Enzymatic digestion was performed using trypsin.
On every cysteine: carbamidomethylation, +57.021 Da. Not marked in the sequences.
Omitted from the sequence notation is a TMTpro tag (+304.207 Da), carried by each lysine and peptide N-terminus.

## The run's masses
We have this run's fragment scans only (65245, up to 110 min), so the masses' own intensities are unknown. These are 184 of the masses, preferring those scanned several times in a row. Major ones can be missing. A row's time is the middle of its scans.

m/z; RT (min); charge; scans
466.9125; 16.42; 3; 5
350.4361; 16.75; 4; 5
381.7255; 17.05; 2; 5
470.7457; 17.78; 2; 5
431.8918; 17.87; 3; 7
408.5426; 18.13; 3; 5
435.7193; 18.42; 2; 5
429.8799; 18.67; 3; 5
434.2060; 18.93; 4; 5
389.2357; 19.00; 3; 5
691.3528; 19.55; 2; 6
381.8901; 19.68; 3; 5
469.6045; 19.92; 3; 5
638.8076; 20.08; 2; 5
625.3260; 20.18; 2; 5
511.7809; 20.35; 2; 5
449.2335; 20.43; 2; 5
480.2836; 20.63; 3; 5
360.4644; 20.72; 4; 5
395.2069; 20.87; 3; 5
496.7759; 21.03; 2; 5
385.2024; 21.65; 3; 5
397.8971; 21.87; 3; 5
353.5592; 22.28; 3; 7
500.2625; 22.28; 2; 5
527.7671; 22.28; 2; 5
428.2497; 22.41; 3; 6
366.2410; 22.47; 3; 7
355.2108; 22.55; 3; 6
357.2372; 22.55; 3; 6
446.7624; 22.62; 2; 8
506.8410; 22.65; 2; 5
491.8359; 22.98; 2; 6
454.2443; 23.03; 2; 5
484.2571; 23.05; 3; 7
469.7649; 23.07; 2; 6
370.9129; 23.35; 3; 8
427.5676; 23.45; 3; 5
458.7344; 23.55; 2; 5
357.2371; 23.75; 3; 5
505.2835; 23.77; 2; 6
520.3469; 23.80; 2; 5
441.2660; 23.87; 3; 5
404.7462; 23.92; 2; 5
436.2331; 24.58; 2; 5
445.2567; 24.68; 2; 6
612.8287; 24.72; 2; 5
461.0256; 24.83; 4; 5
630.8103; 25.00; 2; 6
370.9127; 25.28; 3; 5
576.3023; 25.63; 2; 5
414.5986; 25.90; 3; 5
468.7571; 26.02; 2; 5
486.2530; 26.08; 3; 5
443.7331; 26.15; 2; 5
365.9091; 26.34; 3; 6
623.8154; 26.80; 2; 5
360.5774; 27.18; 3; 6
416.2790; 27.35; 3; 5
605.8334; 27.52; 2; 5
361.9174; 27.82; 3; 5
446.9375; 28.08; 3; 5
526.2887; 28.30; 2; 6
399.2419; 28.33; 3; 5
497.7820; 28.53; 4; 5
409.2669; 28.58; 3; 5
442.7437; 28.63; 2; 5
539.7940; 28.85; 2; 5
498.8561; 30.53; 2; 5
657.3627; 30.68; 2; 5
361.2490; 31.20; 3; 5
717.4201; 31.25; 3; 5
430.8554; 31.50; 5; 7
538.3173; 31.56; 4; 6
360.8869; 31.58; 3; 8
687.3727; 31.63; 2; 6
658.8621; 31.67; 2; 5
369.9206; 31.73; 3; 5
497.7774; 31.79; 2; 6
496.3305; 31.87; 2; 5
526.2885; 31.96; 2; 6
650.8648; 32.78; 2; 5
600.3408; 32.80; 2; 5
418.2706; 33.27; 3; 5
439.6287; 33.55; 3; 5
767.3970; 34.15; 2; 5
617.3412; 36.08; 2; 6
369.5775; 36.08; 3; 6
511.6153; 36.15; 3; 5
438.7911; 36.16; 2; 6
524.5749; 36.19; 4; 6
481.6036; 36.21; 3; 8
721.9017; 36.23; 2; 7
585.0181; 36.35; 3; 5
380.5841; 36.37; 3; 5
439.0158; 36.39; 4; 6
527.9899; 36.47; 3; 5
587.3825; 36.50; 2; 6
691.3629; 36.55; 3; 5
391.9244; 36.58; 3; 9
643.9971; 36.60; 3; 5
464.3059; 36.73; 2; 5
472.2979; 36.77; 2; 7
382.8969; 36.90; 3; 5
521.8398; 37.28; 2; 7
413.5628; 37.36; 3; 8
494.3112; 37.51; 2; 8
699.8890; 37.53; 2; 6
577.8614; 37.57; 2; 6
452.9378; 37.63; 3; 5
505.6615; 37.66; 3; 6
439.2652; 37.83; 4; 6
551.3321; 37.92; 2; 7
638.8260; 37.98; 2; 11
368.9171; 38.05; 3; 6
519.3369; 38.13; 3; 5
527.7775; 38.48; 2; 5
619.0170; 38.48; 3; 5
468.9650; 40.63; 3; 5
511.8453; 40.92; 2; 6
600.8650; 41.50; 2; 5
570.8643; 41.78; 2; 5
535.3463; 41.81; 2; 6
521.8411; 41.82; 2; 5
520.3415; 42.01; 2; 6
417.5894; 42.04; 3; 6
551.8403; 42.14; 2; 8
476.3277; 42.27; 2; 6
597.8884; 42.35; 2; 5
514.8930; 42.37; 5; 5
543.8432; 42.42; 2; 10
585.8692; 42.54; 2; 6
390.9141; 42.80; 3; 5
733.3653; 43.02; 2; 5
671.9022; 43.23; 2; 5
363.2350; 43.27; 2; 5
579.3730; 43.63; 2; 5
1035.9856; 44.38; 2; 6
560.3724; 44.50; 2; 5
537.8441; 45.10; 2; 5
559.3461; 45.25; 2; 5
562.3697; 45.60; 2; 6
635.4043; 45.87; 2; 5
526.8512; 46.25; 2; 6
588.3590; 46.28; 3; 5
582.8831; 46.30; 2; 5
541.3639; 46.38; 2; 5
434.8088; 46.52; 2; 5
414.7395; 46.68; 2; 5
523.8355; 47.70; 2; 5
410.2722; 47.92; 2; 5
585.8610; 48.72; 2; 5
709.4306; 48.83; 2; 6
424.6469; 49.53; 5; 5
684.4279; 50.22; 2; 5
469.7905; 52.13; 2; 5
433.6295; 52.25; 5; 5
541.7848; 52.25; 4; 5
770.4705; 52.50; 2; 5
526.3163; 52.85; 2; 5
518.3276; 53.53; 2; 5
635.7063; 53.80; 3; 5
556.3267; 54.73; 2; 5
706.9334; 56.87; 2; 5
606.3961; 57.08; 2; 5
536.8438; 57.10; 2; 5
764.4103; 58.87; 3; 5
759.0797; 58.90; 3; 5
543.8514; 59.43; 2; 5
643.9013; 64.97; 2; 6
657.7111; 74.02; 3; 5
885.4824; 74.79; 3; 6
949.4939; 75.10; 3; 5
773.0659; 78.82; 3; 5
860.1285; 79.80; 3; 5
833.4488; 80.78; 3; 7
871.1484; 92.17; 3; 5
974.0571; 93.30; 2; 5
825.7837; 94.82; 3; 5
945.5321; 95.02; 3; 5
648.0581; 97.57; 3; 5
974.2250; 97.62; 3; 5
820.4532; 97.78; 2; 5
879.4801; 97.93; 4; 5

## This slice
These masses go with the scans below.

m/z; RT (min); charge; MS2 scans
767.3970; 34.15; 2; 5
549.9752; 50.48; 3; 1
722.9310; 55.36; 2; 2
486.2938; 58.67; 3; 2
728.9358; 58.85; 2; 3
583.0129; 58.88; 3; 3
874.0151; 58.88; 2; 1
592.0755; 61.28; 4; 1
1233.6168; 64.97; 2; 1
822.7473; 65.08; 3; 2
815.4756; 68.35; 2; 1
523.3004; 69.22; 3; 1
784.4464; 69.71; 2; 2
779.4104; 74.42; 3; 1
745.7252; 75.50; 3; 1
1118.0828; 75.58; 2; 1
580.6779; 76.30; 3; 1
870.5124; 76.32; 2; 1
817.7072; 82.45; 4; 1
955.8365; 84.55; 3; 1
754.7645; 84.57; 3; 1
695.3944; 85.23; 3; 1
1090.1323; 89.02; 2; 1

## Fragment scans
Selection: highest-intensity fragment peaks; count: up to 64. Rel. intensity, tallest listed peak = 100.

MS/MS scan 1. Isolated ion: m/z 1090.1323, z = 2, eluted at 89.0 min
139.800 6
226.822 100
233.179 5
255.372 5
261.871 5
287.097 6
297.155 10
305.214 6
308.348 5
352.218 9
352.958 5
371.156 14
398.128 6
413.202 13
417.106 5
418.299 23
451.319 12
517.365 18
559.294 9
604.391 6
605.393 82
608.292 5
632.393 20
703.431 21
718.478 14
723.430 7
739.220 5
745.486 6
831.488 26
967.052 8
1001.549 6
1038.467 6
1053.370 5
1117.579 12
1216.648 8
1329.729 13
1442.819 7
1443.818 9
Peak labels: no ion series assigned
Candidates: no peptide assigned
Several fragments fit a peptide of similar m/z: IVDAQGNDVLIPGTDMPAQYFLPGK, 3+, precursor 1089.92. Ions: y1 451.319, b2 517.365, y3 605.393, b3 632.393, b4 703.431, y4 718.478, b5 831.488, b8 1117.579, b9 1216.648, b10 1329.729, b11 1442.819

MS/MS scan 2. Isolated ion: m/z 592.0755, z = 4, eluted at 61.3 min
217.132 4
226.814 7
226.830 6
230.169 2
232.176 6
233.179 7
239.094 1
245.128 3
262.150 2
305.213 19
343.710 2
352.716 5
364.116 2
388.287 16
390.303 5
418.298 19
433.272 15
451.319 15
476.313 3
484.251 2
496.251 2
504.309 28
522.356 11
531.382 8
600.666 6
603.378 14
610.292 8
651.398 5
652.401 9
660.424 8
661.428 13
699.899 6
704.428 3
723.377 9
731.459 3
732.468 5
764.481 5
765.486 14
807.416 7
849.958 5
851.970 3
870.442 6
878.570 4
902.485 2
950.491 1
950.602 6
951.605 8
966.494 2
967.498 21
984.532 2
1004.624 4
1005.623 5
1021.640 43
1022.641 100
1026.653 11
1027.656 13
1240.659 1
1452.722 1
Peak labels:
245.128,y2-NH3
262.150,y2
305.213,intact tag
364.116,internal-TM[Oxidation]D
433.272,b1
476.313,a2
484.251,y8^2+
496.251,y4
504.309,b2
603.378,b3
610.292,y5
699.899,b7^2+
704.428,b4
723.377,y6
870.442,y7
902.485,b6-CH4SO
966.494,b6
967.498,y8
Candidates:
- QAVTM[Oxidation]DKPFLNAYSR - 0.99

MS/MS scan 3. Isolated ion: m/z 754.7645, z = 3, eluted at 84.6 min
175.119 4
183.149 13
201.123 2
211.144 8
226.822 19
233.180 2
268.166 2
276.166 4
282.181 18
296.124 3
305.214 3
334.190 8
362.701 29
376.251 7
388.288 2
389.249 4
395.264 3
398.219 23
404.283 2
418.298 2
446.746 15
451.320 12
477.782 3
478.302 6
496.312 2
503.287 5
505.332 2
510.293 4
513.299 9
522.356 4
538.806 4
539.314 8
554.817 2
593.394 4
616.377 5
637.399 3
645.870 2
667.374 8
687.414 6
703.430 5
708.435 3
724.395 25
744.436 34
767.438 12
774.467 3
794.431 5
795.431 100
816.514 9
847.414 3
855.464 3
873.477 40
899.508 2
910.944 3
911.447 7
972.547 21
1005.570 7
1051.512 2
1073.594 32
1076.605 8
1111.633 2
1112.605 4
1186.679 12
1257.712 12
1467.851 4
Peak labels:
175.119,y1
183.149,internal-PI-CO
201.123,internal-TV
211.144,internal-PI
276.166,y2
282.181,internal-API
305.214,intact tag
376.251,b1
389.249,y3
395.264,internal-PIAI
496.312,internal-PIAIT
539.314,b2
616.377,y5
667.374,b3
687.414,y6
724.395,b4
744.436,y7
767.438,a5
795.431,b5
855.464,y8-H2O
873.477,y8
972.547,y9
1005.570,b7
1073.594,y10
1076.605,b8
1186.679,y11
1257.712,y12
1467.851,y14
Candidates:
- AYQGAPIAITVEGANILTR - 0.99

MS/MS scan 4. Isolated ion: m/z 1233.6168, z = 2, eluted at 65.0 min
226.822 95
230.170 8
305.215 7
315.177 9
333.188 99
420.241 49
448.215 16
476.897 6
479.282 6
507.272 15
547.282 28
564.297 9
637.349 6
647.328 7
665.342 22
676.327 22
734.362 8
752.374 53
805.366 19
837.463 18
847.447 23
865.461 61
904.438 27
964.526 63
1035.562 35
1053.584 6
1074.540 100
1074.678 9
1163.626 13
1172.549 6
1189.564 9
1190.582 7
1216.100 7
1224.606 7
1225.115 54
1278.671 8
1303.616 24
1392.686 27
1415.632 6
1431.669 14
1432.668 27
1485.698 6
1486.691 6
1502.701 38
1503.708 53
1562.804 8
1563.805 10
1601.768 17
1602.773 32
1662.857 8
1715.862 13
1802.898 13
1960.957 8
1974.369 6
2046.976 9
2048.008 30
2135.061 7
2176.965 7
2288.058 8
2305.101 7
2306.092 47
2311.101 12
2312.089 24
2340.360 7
Peak labels:
305.215,intact tag
315.177,y3-H2O
333.188,y3
420.241,b1
448.215,y4
479.282,a2
507.272,b2
547.282,y5
564.297,b3
637.349,a4
647.328,b4-H2O
665.342,b4
676.327,y6
734.362,b5-H2O
752.374,b5
805.366,y7
837.463,a6
847.447,b6-H2O
865.461,b6
904.438,y8
964.526,b7
1035.562,b8
1074.540,y10
1163.626,b9
1172.549,y11-NH3
1189.564,y11
1224.606,p-H2O^2+
1225.115,p-NH3^2+
1303.616,y12
1392.686,b11
1431.669,y13
1432.668,b12-NH3
1485.698,y14-NH3
1486.691,y14-NH3 isotope
1502.701,y14
1503.708,y14 isotope
1562.804,b13
1563.805,b13 isotope
1601.768,y15
1602.773,y15 isotope
2046.976,y20
Candidates:
- DSGTSIVAQNDGIVEEVDASR - 0.99

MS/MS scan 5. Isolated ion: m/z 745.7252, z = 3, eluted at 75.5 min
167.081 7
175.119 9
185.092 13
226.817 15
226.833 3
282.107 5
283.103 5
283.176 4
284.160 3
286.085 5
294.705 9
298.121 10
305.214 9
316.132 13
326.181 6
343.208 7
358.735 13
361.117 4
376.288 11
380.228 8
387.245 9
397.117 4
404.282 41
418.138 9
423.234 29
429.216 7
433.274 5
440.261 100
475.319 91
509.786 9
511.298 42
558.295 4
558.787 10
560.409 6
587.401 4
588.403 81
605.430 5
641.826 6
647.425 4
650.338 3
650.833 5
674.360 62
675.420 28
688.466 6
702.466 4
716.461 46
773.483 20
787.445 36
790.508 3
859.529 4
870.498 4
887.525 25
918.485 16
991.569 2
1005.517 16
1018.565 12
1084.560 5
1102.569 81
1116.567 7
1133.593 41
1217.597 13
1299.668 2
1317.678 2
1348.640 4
Peak labels:
167.081,internal-PS-H2O
175.119,y1
185.092,internal-PS
298.121,internal-PSM-H2O
305.214,intact tag
316.132,internal-PSM
326.181,y3-NH3
343.208,y3
361.117,internal-NMD
376.288,a1
404.282,b1
418.138,internal-GNMD
423.234,y4-NH3
429.216,internal-PSML
440.261,y4
475.319,b2
511.298,y5
560.409,a3
588.403,b3
674.360,y6
688.466,a4
716.461,b4
773.483,b5
787.445,y7
859.529,a6
870.498,b6-NH3
887.525,b6
918.485,y8
1005.517,y9
1018.565,b7
1084.560,y10-H2O
1102.569,y10
1116.567,b8-NH3
1133.593,b8
1217.597,y11
1299.668,b10-H2O
1317.678,b10
1348.640,y12
Candidates:
- VALQGNMDPSMLYAPPAR - 0.99

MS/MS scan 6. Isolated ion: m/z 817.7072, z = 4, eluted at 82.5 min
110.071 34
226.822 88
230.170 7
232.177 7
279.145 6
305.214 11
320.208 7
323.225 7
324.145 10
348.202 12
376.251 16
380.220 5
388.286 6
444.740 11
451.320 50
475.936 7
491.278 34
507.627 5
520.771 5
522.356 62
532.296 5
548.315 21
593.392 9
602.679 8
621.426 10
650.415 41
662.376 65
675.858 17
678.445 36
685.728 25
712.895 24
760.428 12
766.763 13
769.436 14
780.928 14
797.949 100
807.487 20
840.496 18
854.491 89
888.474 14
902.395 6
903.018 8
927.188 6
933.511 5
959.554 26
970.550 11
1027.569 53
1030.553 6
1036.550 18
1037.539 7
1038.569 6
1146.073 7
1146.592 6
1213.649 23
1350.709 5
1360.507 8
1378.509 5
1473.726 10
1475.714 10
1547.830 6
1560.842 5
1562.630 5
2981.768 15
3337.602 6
Peak labels:
110.071,imm H
305.214,intact tag
324.145,internal-HW
348.202,internal-PIH
376.251,b1
451.320,y1
491.278,b2
522.356,y2
548.315,b5^2+
621.426,y3
662.376,b7^2+
675.858,y9^2+
678.445,y4
685.728,b14^3+
712.895,b8^2+
760.428,b9-H2O^2+
766.763,b16^3+
769.436,b9^2+
780.928,y11^2+
797.949,b10^2+
807.487,y5
854.491,b11^2+
903.018,b12^2+
959.554,b13^2+
970.550,y6
1027.569,y7
1030.553,y16^2+
1213.649,y8
1350.709,y9
1560.842,y11
Candidates:
- ADGKDIDTIGIPIHWGYEGVAK - 0.99

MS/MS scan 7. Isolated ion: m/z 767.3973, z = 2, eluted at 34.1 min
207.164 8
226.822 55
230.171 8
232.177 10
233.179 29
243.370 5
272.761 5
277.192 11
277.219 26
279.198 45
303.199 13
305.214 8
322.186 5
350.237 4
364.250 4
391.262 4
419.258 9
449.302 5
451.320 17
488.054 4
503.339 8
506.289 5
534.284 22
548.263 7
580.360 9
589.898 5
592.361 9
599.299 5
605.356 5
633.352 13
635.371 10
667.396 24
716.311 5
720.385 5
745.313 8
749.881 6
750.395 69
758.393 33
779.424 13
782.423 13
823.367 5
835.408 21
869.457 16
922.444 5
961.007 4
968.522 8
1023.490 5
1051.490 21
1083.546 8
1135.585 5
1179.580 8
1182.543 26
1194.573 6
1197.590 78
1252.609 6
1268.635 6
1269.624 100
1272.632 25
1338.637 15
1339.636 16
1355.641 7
Peak labels: no ion series assigned
Candidates: unidentified

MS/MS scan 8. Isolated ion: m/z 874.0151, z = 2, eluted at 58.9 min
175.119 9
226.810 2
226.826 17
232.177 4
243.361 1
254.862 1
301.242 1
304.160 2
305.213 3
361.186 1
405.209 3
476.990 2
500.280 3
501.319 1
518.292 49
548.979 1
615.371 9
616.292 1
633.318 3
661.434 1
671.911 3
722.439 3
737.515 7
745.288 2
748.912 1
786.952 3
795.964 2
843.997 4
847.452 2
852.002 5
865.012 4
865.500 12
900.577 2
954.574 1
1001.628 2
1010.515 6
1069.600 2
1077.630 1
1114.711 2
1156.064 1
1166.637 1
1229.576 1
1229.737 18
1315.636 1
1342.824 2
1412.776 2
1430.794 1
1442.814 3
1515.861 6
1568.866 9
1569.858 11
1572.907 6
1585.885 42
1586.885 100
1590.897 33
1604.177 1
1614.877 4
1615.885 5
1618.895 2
Peak labels:
175.119,y1
304.160,y2
305.213,intact tag
405.209,y3
500.280,y4-H2O
518.292,y4
615.371,b5^2+
616.292,y5-NH3
633.318,y5
671.911,b6^2+
722.439,b7^2+
737.515,b1
786.952,b8^2+
847.452,y7
865.012,p-H2O^2+
865.500,p-NH3^2+
900.577,b2
1001.628,b3
1010.515,y8
1114.711,b4
1229.737,b5
1342.824,b6
1572.907,b8
Candidates:
- KYTIDLTER - 0.99

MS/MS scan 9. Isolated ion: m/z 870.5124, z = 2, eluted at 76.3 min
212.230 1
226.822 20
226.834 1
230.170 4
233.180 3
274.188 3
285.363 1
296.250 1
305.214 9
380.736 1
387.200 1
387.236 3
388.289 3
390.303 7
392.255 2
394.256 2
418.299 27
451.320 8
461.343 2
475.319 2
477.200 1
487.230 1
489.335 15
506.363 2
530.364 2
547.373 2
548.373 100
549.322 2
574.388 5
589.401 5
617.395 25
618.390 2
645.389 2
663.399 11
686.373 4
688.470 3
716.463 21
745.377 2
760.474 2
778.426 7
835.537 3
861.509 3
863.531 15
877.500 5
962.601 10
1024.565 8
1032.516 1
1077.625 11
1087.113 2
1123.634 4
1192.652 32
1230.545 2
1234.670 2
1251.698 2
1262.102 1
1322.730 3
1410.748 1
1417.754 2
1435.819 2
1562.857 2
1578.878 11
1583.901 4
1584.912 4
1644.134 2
Peak labels:
305.214,intact tag
390.303,a1
418.299,b1
451.320,y1
461.343,a2
477.200,internal-FVDD
489.335,b2
530.364,y2-H2O
548.373,y2
589.401,a3
617.395,b3
645.389,y3-H2O
663.399,y3
688.470,a4
716.463,b4
778.426,y4
835.537,a5
861.509,p-H2O^2+
863.531,b5
877.500,y5
962.601,b6
1024.565,y6
1077.625,b7
1123.634,y7
1192.652,b8
1234.670,y8-NH3
1251.698,y8
1322.730,y9
Candidates:
- LAQVFVDDPK - 0.99

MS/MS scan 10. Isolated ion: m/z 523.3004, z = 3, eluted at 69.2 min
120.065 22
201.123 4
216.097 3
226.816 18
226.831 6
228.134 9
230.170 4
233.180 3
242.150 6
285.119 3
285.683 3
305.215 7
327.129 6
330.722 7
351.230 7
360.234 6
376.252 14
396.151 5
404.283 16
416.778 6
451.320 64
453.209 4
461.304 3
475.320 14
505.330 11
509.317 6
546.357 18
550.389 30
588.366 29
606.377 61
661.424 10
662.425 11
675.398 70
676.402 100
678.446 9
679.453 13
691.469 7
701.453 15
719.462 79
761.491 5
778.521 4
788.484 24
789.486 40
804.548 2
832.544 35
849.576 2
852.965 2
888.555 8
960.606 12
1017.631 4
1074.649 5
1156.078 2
Peak labels:
120.065,y1
201.123,y2-H2O
216.097,internal-GGT
305.215,intact tag
404.283,b1
505.330,b2
588.366,b3-H2O
606.377,b3
691.469,a4
701.453,b4-H2O
719.462,b4
804.548,a5
832.544,b5
960.606,b6
1017.631,b7
1074.649,b8
Candidates:
- VTTIIQGGTSSVT - 0.99

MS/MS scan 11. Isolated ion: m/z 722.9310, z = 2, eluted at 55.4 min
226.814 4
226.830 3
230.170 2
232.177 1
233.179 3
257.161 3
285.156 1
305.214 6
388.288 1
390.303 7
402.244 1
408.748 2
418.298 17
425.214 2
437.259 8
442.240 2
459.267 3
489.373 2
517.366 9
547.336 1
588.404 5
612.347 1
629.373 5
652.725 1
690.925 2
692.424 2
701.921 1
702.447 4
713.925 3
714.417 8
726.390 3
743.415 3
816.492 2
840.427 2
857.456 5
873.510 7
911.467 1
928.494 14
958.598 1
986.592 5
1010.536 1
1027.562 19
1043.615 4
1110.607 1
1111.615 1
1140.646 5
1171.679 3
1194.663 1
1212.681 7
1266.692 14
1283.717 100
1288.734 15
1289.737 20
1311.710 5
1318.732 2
Peak labels:
257.161,y2-NH3
285.156,internal-VAN
305.214,intact tag
390.303,a1
402.244,y3
418.298,b1
442.240,y4-NH3
459.267,y4
489.373,a2
517.366,b2
588.404,b3
612.347,y6-NH3
629.373,y6
702.447,b4
713.925,p-H2O^2+
714.417,p-NH3^2+
726.390,y7-NH3
743.415,y7
816.492,b5
840.427,y8-NH3
857.456,y8
873.510,b6
911.467,y9-NH3
928.494,y9
958.598,a7
986.592,b7
1010.536,y10-NH3
1027.562,y10
1043.615,b8
1171.679,b9
Candidates:
- LVANNGLGQVR - 0.99

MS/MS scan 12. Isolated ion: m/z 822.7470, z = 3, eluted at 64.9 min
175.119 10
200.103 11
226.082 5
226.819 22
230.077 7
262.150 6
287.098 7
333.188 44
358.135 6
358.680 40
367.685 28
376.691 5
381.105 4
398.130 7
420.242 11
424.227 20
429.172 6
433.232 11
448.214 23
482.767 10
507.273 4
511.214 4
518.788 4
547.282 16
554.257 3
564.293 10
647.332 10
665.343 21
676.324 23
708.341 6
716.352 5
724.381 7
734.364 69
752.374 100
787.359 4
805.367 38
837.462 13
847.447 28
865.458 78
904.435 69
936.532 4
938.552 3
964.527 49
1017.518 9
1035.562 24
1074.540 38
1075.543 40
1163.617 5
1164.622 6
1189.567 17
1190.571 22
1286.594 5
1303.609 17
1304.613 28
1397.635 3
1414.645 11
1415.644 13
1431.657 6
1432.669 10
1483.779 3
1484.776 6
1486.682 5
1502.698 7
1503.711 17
Same neutral mass as scan 4, at another charge and at about the same time. Recurring here: scan 4's y6, y7, y8, y10, y11, y12, y13 and y14.
Peak labels:
175.119,y1
200.103,internal-AQ
230.077,internal-ND
262.150,y2
287.098,internal-NDG
333.188,y3
358.135,internal-QND
420.242,b1
429.172,internal-AQND
448.214,y4
507.273,b2
547.282,y5
564.293,b3
647.332,b4-H2O
665.343,b4
676.324,y6
724.381,a5
734.364,b5-H2O
752.374,b5
787.359,y7-H2O
805.367,y7
837.462,a6
847.447,b6-H2O
865.458,b6
904.435,y8
936.532,a7
964.527,b7
1017.518,y9
1035.562,b8
1074.540,y10
1075.543,y10 isotope
1163.617,b9
1164.622,b9 isotope
1189.567,y11
1190.571,y11 isotope
1286.594,y12-NH3
1303.609,y12
1414.645,y13-NH3
1415.644,y13-NH3 isotope
1431.657,y13
1432.669,y13 isotope
1502.698,y14
Candidates:
- DSGTSIVAQNDGIVEEVDASR - 0.99

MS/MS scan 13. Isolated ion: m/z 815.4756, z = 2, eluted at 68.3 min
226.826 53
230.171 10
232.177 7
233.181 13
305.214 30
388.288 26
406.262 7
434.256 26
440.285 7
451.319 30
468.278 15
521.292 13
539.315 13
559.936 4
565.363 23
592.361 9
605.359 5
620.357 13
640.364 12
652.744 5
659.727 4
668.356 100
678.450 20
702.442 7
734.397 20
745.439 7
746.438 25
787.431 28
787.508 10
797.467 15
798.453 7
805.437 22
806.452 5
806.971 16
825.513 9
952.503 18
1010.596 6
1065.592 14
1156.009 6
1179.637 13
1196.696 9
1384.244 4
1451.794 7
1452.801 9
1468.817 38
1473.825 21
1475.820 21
Peak labels:
305.214,intact tag
406.262,a1
434.256,b1
451.319,y1
521.292,b2
565.363,y2
592.361,a3
620.357,b3
678.450,y3
734.397,b4
787.431,b5-H2O
805.437,b5
806.971,p-NH3^2+
825.513,y4
952.503,b6
1010.596,y6
1065.592,b7
1179.637,b8
1196.696,y8
Candidates:
- ESVNAFLNK - 0.99

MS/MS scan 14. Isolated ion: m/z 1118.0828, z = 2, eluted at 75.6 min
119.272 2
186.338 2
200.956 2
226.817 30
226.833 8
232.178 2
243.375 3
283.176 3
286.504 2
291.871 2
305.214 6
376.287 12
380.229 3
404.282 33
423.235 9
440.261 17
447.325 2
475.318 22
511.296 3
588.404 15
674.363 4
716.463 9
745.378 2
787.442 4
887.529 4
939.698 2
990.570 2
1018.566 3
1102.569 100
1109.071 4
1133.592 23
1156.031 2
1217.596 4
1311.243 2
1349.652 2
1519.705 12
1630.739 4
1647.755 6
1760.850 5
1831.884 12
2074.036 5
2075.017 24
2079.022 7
Same neutral mass as scan 5, at another charge and at about the same time. Recurring here: scan 5's b7, b8, y4, y5, y6, y7, y10 and y11.
Peak labels:
305.214,intact tag
376.287,a1
404.282,b1
423.235,y4-NH3
440.261,y4
447.325,a2
475.318,b2
511.296,y5
588.404,b3
674.363,y6
716.463,b4
787.442,y7
887.529,b6
990.570,a7
1018.566,b7
1102.569,y10
1109.071,p-H2O^2+
1133.592,b8
1217.596,y11
1519.705,y14
1630.739,y15-NH3
1647.755,y15
1760.850,y16
1831.884,y17
Candidates:
- VALQGNMDPSMLYAPPAR - 0.99

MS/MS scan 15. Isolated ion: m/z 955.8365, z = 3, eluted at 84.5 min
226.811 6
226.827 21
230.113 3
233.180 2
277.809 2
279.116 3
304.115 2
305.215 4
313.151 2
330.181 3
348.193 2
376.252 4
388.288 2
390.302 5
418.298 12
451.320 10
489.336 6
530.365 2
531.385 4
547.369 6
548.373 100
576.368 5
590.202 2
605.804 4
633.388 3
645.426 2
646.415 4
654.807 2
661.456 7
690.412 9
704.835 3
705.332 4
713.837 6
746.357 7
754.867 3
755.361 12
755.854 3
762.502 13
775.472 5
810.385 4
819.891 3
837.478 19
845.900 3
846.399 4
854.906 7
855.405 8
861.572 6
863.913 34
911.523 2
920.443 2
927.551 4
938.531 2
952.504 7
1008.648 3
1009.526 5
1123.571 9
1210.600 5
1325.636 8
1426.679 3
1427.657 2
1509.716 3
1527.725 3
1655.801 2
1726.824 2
Peak labels:
230.113,internal-TQ
279.116,internal-MF
304.115,internal-SDT
305.215,intact tag
330.181,internal-FVT-H2O
348.193,internal-FVT
376.252,b1
451.320,y1
489.336,b2
530.365,y2-H2O
548.373,y2
576.368,b3
633.388,b4
661.456,y3
690.412,b5
762.502,y4
837.478,b6
861.572,y5
952.504,b7
1008.648,y6
1009.526,b8
1123.571,b9
1210.600,b10
1325.636,b11
1426.679,b12
1509.716,b13-H2O
1527.725,b13
1726.824,b15
Candidates:
- ALSGGFN[Deamidated]GNSDTTQAMFVTLPK - 0.99

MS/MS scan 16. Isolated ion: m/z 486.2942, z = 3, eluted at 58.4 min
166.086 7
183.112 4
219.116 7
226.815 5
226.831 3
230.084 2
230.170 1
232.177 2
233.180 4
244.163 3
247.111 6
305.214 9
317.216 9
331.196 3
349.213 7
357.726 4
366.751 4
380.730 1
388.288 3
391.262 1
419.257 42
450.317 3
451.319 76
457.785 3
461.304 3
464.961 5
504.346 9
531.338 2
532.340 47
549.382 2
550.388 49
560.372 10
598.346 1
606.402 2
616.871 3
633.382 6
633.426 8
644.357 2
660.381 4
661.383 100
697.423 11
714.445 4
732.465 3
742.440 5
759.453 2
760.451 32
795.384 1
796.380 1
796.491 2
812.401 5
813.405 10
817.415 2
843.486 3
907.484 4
Peak labels:
219.116,internal-VM[Oxidation]-CO
247.111,internal-VM[Oxidation]
305.214,intact tag
317.216,y3-CH4SO^2+
349.213,y3^2+
391.262,a1
419.257,b1
451.319,y1
464.961,p-CH4SO^3+
504.346,a2
532.340,b2
550.388,y2
633.382,a3
633.426,y3-CH4SO
644.357,b3-NH3
661.383,b3
697.423,y3
742.440,b4-H2O
760.451,b4
796.491,y4
843.486,b5-CH4SO
907.484,b5
Candidates:
- NLEVM[Oxidation]VK - 0.99

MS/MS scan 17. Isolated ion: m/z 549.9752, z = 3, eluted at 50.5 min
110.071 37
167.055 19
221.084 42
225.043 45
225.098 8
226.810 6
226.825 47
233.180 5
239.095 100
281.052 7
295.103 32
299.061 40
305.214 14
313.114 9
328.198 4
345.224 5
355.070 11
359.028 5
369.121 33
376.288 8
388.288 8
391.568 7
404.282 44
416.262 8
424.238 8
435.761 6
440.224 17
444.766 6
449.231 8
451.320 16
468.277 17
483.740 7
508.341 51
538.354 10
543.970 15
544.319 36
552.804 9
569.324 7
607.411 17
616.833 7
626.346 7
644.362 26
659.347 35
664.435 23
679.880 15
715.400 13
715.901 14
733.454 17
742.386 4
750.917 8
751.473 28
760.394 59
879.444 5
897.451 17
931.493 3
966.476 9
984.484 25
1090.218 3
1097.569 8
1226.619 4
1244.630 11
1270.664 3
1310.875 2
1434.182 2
Peak labels:
110.071,imm H
225.098,internal-SH
305.214,intact tag
328.198,y3-NH3
345.224,y3
376.288,a1
404.282,b1
416.262,y4
435.761,b5-H2O^2+
440.224,y8-H2O^2+
444.766,b5^2+
449.231,y8^2+
483.740,y9-H2O^2+
543.970,p-H2O^3+
544.319,y5
552.804,b7^2+
616.833,b8^2+
659.347,y6
664.435,b3
733.454,b4-H2O
742.386,y7-H2O
751.473,b4
760.394,y7
879.444,y8-H2O
897.451,y8
966.476,y9-H2O
984.484,y9
1097.569,y10
1226.619,y11-H2O
1244.630,y11
Candidates:
- VFISHTDQAAVR - 0.99

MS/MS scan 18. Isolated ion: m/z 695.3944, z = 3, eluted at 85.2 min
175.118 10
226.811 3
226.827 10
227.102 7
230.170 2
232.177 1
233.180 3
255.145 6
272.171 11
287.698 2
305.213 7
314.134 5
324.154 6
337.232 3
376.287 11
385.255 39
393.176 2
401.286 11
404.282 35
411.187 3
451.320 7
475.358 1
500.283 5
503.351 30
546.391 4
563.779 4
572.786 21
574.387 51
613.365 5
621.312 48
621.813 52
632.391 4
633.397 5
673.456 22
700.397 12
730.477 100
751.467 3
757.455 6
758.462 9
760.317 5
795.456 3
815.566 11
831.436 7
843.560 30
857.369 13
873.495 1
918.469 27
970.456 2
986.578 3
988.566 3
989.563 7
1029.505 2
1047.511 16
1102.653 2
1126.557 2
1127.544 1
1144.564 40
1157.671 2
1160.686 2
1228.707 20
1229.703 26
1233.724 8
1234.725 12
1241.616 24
Peak labels:
175.118,y1
227.102,internal-PE
255.145,y2-NH3
272.171,y2
305.213,intact tag
314.134,internal-PES
324.154,internal-PPE
376.287,a1
385.255,y3
404.282,b1
411.187,internal-PPES
475.358,a2
500.283,y4
503.351,b2
546.391,a3
563.779,y10-H2O^2+
572.786,y10^2+
574.387,b3
613.365,y5
621.312,y11^2+
621.813,y11^2+ isotope
673.456,b4
700.397,y6
730.477,b5
815.566,a6
831.436,y7
843.560,b6
918.469,y8
1029.505,y9-H2O
1047.511,y9
1126.557,y10-H2O
1127.544,y10-NH3
1144.564,y10
1241.616,y11
Candidates:
- VVAVGLPPESMSLDIPR - 0.99
Likely co-fragmented peptide: VLDQLDLLR, 2+, precursor 694.93. Ions: y3 401.286, b3 632.391, y6 757.455, b6 988.566

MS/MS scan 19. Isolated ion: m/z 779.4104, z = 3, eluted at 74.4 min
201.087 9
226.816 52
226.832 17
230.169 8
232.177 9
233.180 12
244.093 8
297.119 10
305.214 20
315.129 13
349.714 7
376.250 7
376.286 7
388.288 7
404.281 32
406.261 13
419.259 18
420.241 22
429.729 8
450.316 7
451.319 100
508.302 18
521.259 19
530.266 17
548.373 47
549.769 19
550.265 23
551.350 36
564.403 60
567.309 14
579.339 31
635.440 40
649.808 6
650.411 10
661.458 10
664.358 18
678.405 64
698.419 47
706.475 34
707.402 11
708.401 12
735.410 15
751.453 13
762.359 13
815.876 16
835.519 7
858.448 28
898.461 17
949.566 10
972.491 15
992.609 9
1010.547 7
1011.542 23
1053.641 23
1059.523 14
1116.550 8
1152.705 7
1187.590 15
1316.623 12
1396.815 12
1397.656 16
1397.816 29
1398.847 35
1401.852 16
Peak labels:
297.119,internal-EAN-H2O
305.214,intact tag
315.129,internal-EAN
376.286,a1
404.281,b1
451.319,y1
551.350,b2
564.403,y2
635.440,y3
698.419,b3
706.475,y4
835.519,y5
858.448,b4
949.566,y6
972.491,b5
1059.523,b6
1116.550,b7
1187.590,b8
1316.623,b9
Candidates:
- VFFCNSGAEANEAALK - 0.99
Likely co-fragmented peptide: DFPAYLPK, 2+, precursor 779.96. Ions: y2 548.373, b2 567.309, y3 661.458, b3 664.358, b5 898.461, y6 992.609, b6 1011.542

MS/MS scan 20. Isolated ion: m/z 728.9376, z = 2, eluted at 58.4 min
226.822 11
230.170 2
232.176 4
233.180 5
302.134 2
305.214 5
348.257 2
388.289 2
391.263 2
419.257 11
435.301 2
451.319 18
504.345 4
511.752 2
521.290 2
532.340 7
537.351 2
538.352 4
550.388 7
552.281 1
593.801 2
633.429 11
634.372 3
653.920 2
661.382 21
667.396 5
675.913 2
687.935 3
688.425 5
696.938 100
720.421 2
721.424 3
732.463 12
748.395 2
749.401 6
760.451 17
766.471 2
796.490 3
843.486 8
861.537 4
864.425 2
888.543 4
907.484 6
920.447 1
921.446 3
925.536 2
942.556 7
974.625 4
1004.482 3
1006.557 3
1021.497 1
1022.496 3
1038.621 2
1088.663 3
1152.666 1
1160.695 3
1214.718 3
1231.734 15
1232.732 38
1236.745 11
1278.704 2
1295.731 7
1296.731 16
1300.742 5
Same neutral mass as scan 16, at another charge and at about the same time. Shared peaks include that scan's b1, b2, b3, b4, b5, y1, y2 and y4.
Peak labels:
305.214,intact tag
391.263,a1
419.257,b1
451.319,y1
504.345,a2
532.340,b2
550.388,y2
633.429,y3-CH4SO
661.382,b3
696.938,p-CH4SO^2+
720.421,p-NH3^2+
760.451,b4
796.490,y4
843.486,b5-CH4SO
861.537,y5-CH4SO
907.484,b5
925.536,y5
942.556,b6-CH4SO
974.625,y6-CH4SO
1006.557,b6
1038.621,y6
Candidates:
- NLEVM[Oxidation]VK - 0.99

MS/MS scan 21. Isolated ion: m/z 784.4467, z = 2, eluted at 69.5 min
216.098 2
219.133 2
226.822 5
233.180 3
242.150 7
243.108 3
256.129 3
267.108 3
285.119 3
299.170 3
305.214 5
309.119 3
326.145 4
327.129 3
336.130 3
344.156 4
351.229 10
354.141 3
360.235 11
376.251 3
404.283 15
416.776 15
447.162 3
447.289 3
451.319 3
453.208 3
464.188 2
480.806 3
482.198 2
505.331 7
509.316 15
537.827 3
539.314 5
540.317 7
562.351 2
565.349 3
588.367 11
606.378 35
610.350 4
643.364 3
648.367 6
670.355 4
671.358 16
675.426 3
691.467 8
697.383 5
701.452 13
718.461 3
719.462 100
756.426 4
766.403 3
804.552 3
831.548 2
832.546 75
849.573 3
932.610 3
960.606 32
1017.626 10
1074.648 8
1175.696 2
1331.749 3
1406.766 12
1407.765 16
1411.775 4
Same neutral mass as scan 10, in a different charge state and at about the same time. Recurring here: that scan's b1, b2, b3, b4, b5, b6, b7 and b8.
Peak labels:
216.098,internal-GGT
219.133,y2
242.150,internal-IQ
243.108,internal-QGG
299.170,internal-IQG
305.214,intact tag
344.156,internal-QGGT
404.283,b1
505.331,b2
588.367,b3-H2O
606.378,b3
691.467,a4
701.452,b4-H2O
719.462,b4
804.552,a5
832.546,b5
932.610,a6
960.606,b6
1017.626,b7
1074.648,b8
1175.696,b9
1331.749,b11-H2O
Candidates:
- VTTIIQGGTSSVT - 0.99

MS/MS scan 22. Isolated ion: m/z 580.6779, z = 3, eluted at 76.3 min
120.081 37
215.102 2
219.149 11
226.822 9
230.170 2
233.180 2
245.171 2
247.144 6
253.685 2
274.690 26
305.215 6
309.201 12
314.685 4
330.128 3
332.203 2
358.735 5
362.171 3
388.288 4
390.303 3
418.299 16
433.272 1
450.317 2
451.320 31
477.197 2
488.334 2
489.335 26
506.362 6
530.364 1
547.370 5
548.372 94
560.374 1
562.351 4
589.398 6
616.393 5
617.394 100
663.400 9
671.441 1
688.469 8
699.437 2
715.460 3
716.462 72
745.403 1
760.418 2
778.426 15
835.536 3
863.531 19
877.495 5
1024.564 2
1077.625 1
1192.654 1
Same neutral mass as scan 9, in a different charge state and at about the same time. The peaks in common include that scan's b7, b8, y1, y2, y3, y4, y5 and y6.
Peak labels:
120.081,imm F
215.102,internal-VD
219.149,internal-VF-CO
247.144,internal-VF
274.690,y2^2+
305.215,intact tag
330.128,internal-VDD
332.203,y3^2+
362.171,internal-FVD
390.303,a1
418.299,b1
451.320,y1
477.197,internal-FVDD
489.335,b2
530.364,y2-H2O
548.372,y2
589.398,a3
617.394,b3
663.400,y3
688.469,a4
699.437,b4-NH3
716.462,b4
760.418,y4-H2O
778.426,y4
835.536,a5
863.531,b5
877.495,y5
1024.564,y6
1077.625,b7
1192.654,b8
Candidates:
- LAQVFVDDPK - 0.99

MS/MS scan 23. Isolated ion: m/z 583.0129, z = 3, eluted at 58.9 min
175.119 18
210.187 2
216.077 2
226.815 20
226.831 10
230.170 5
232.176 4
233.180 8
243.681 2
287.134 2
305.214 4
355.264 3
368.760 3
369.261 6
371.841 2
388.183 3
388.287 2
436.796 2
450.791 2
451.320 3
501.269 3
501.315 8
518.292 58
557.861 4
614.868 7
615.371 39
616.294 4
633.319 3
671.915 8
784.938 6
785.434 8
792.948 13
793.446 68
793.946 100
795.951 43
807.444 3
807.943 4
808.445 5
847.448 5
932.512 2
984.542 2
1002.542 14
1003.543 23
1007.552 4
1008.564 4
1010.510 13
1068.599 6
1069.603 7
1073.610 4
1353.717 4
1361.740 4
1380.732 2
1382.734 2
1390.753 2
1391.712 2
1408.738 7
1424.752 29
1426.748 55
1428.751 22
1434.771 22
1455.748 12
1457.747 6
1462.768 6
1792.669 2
The same neutral mass as scan 8, at another charge and at about the same time. Recurring here: scan 8's b5^2+, b6^2+, y1, y4, y5, y7 and y8.
Peak labels:
175.119,y1
287.134,y2-NH3
305.214,intact tag
369.261,b1^2+
388.183,y3-NH3
450.791,b2^2+
501.269,y4-NH3
501.315,b3^2+
518.292,y4
557.861,b4^2+
615.371,b5^2+
616.294,y5-NH3
633.319,y5
671.915,b6^2+
847.448,y7
1010.510,y8
Candidates:
- KYTIDLTER - 0.99

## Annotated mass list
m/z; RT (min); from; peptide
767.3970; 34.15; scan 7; no label
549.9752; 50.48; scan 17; VFISHTDQAAVR
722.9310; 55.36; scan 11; LVANNGLGQVR
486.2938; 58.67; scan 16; NLEVM[Oxidation]VK
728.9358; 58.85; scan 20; NLEVM[Oxidation]VK
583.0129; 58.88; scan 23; KYTIDLTER
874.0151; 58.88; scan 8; KYTIDLTER
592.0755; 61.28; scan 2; QAVTM[Oxidation]DKPFLNAYSR
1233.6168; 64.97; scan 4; DSGTSIVAQNDGIVEEVDASR
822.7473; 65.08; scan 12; DSGTSIVAQNDGIVEEVDASR
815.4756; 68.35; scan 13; ESVNAFLNK
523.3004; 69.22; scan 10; VTTIIQGGTSSVT
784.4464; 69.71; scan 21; VTTIIQGGTSSVT
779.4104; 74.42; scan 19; VFFCNSGAEANEAALK
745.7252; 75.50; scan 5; VALQGNMDPSMLYAPPAR
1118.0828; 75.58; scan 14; VALQGNMDPSMLYAPPAR
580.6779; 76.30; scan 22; LAQVFVDDPK
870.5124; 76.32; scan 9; LAQVFVDDPK
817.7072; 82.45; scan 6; ADGKDIDTIGIPIHWGYEGVAK
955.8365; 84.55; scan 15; ALSGGFN[Deamidated]GNSDTTQAMFVTLPK
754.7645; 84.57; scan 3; AYQGAPIAITVEGANILTR
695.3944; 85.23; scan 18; VVAVGLPPESMSLDIPR
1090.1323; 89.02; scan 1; no label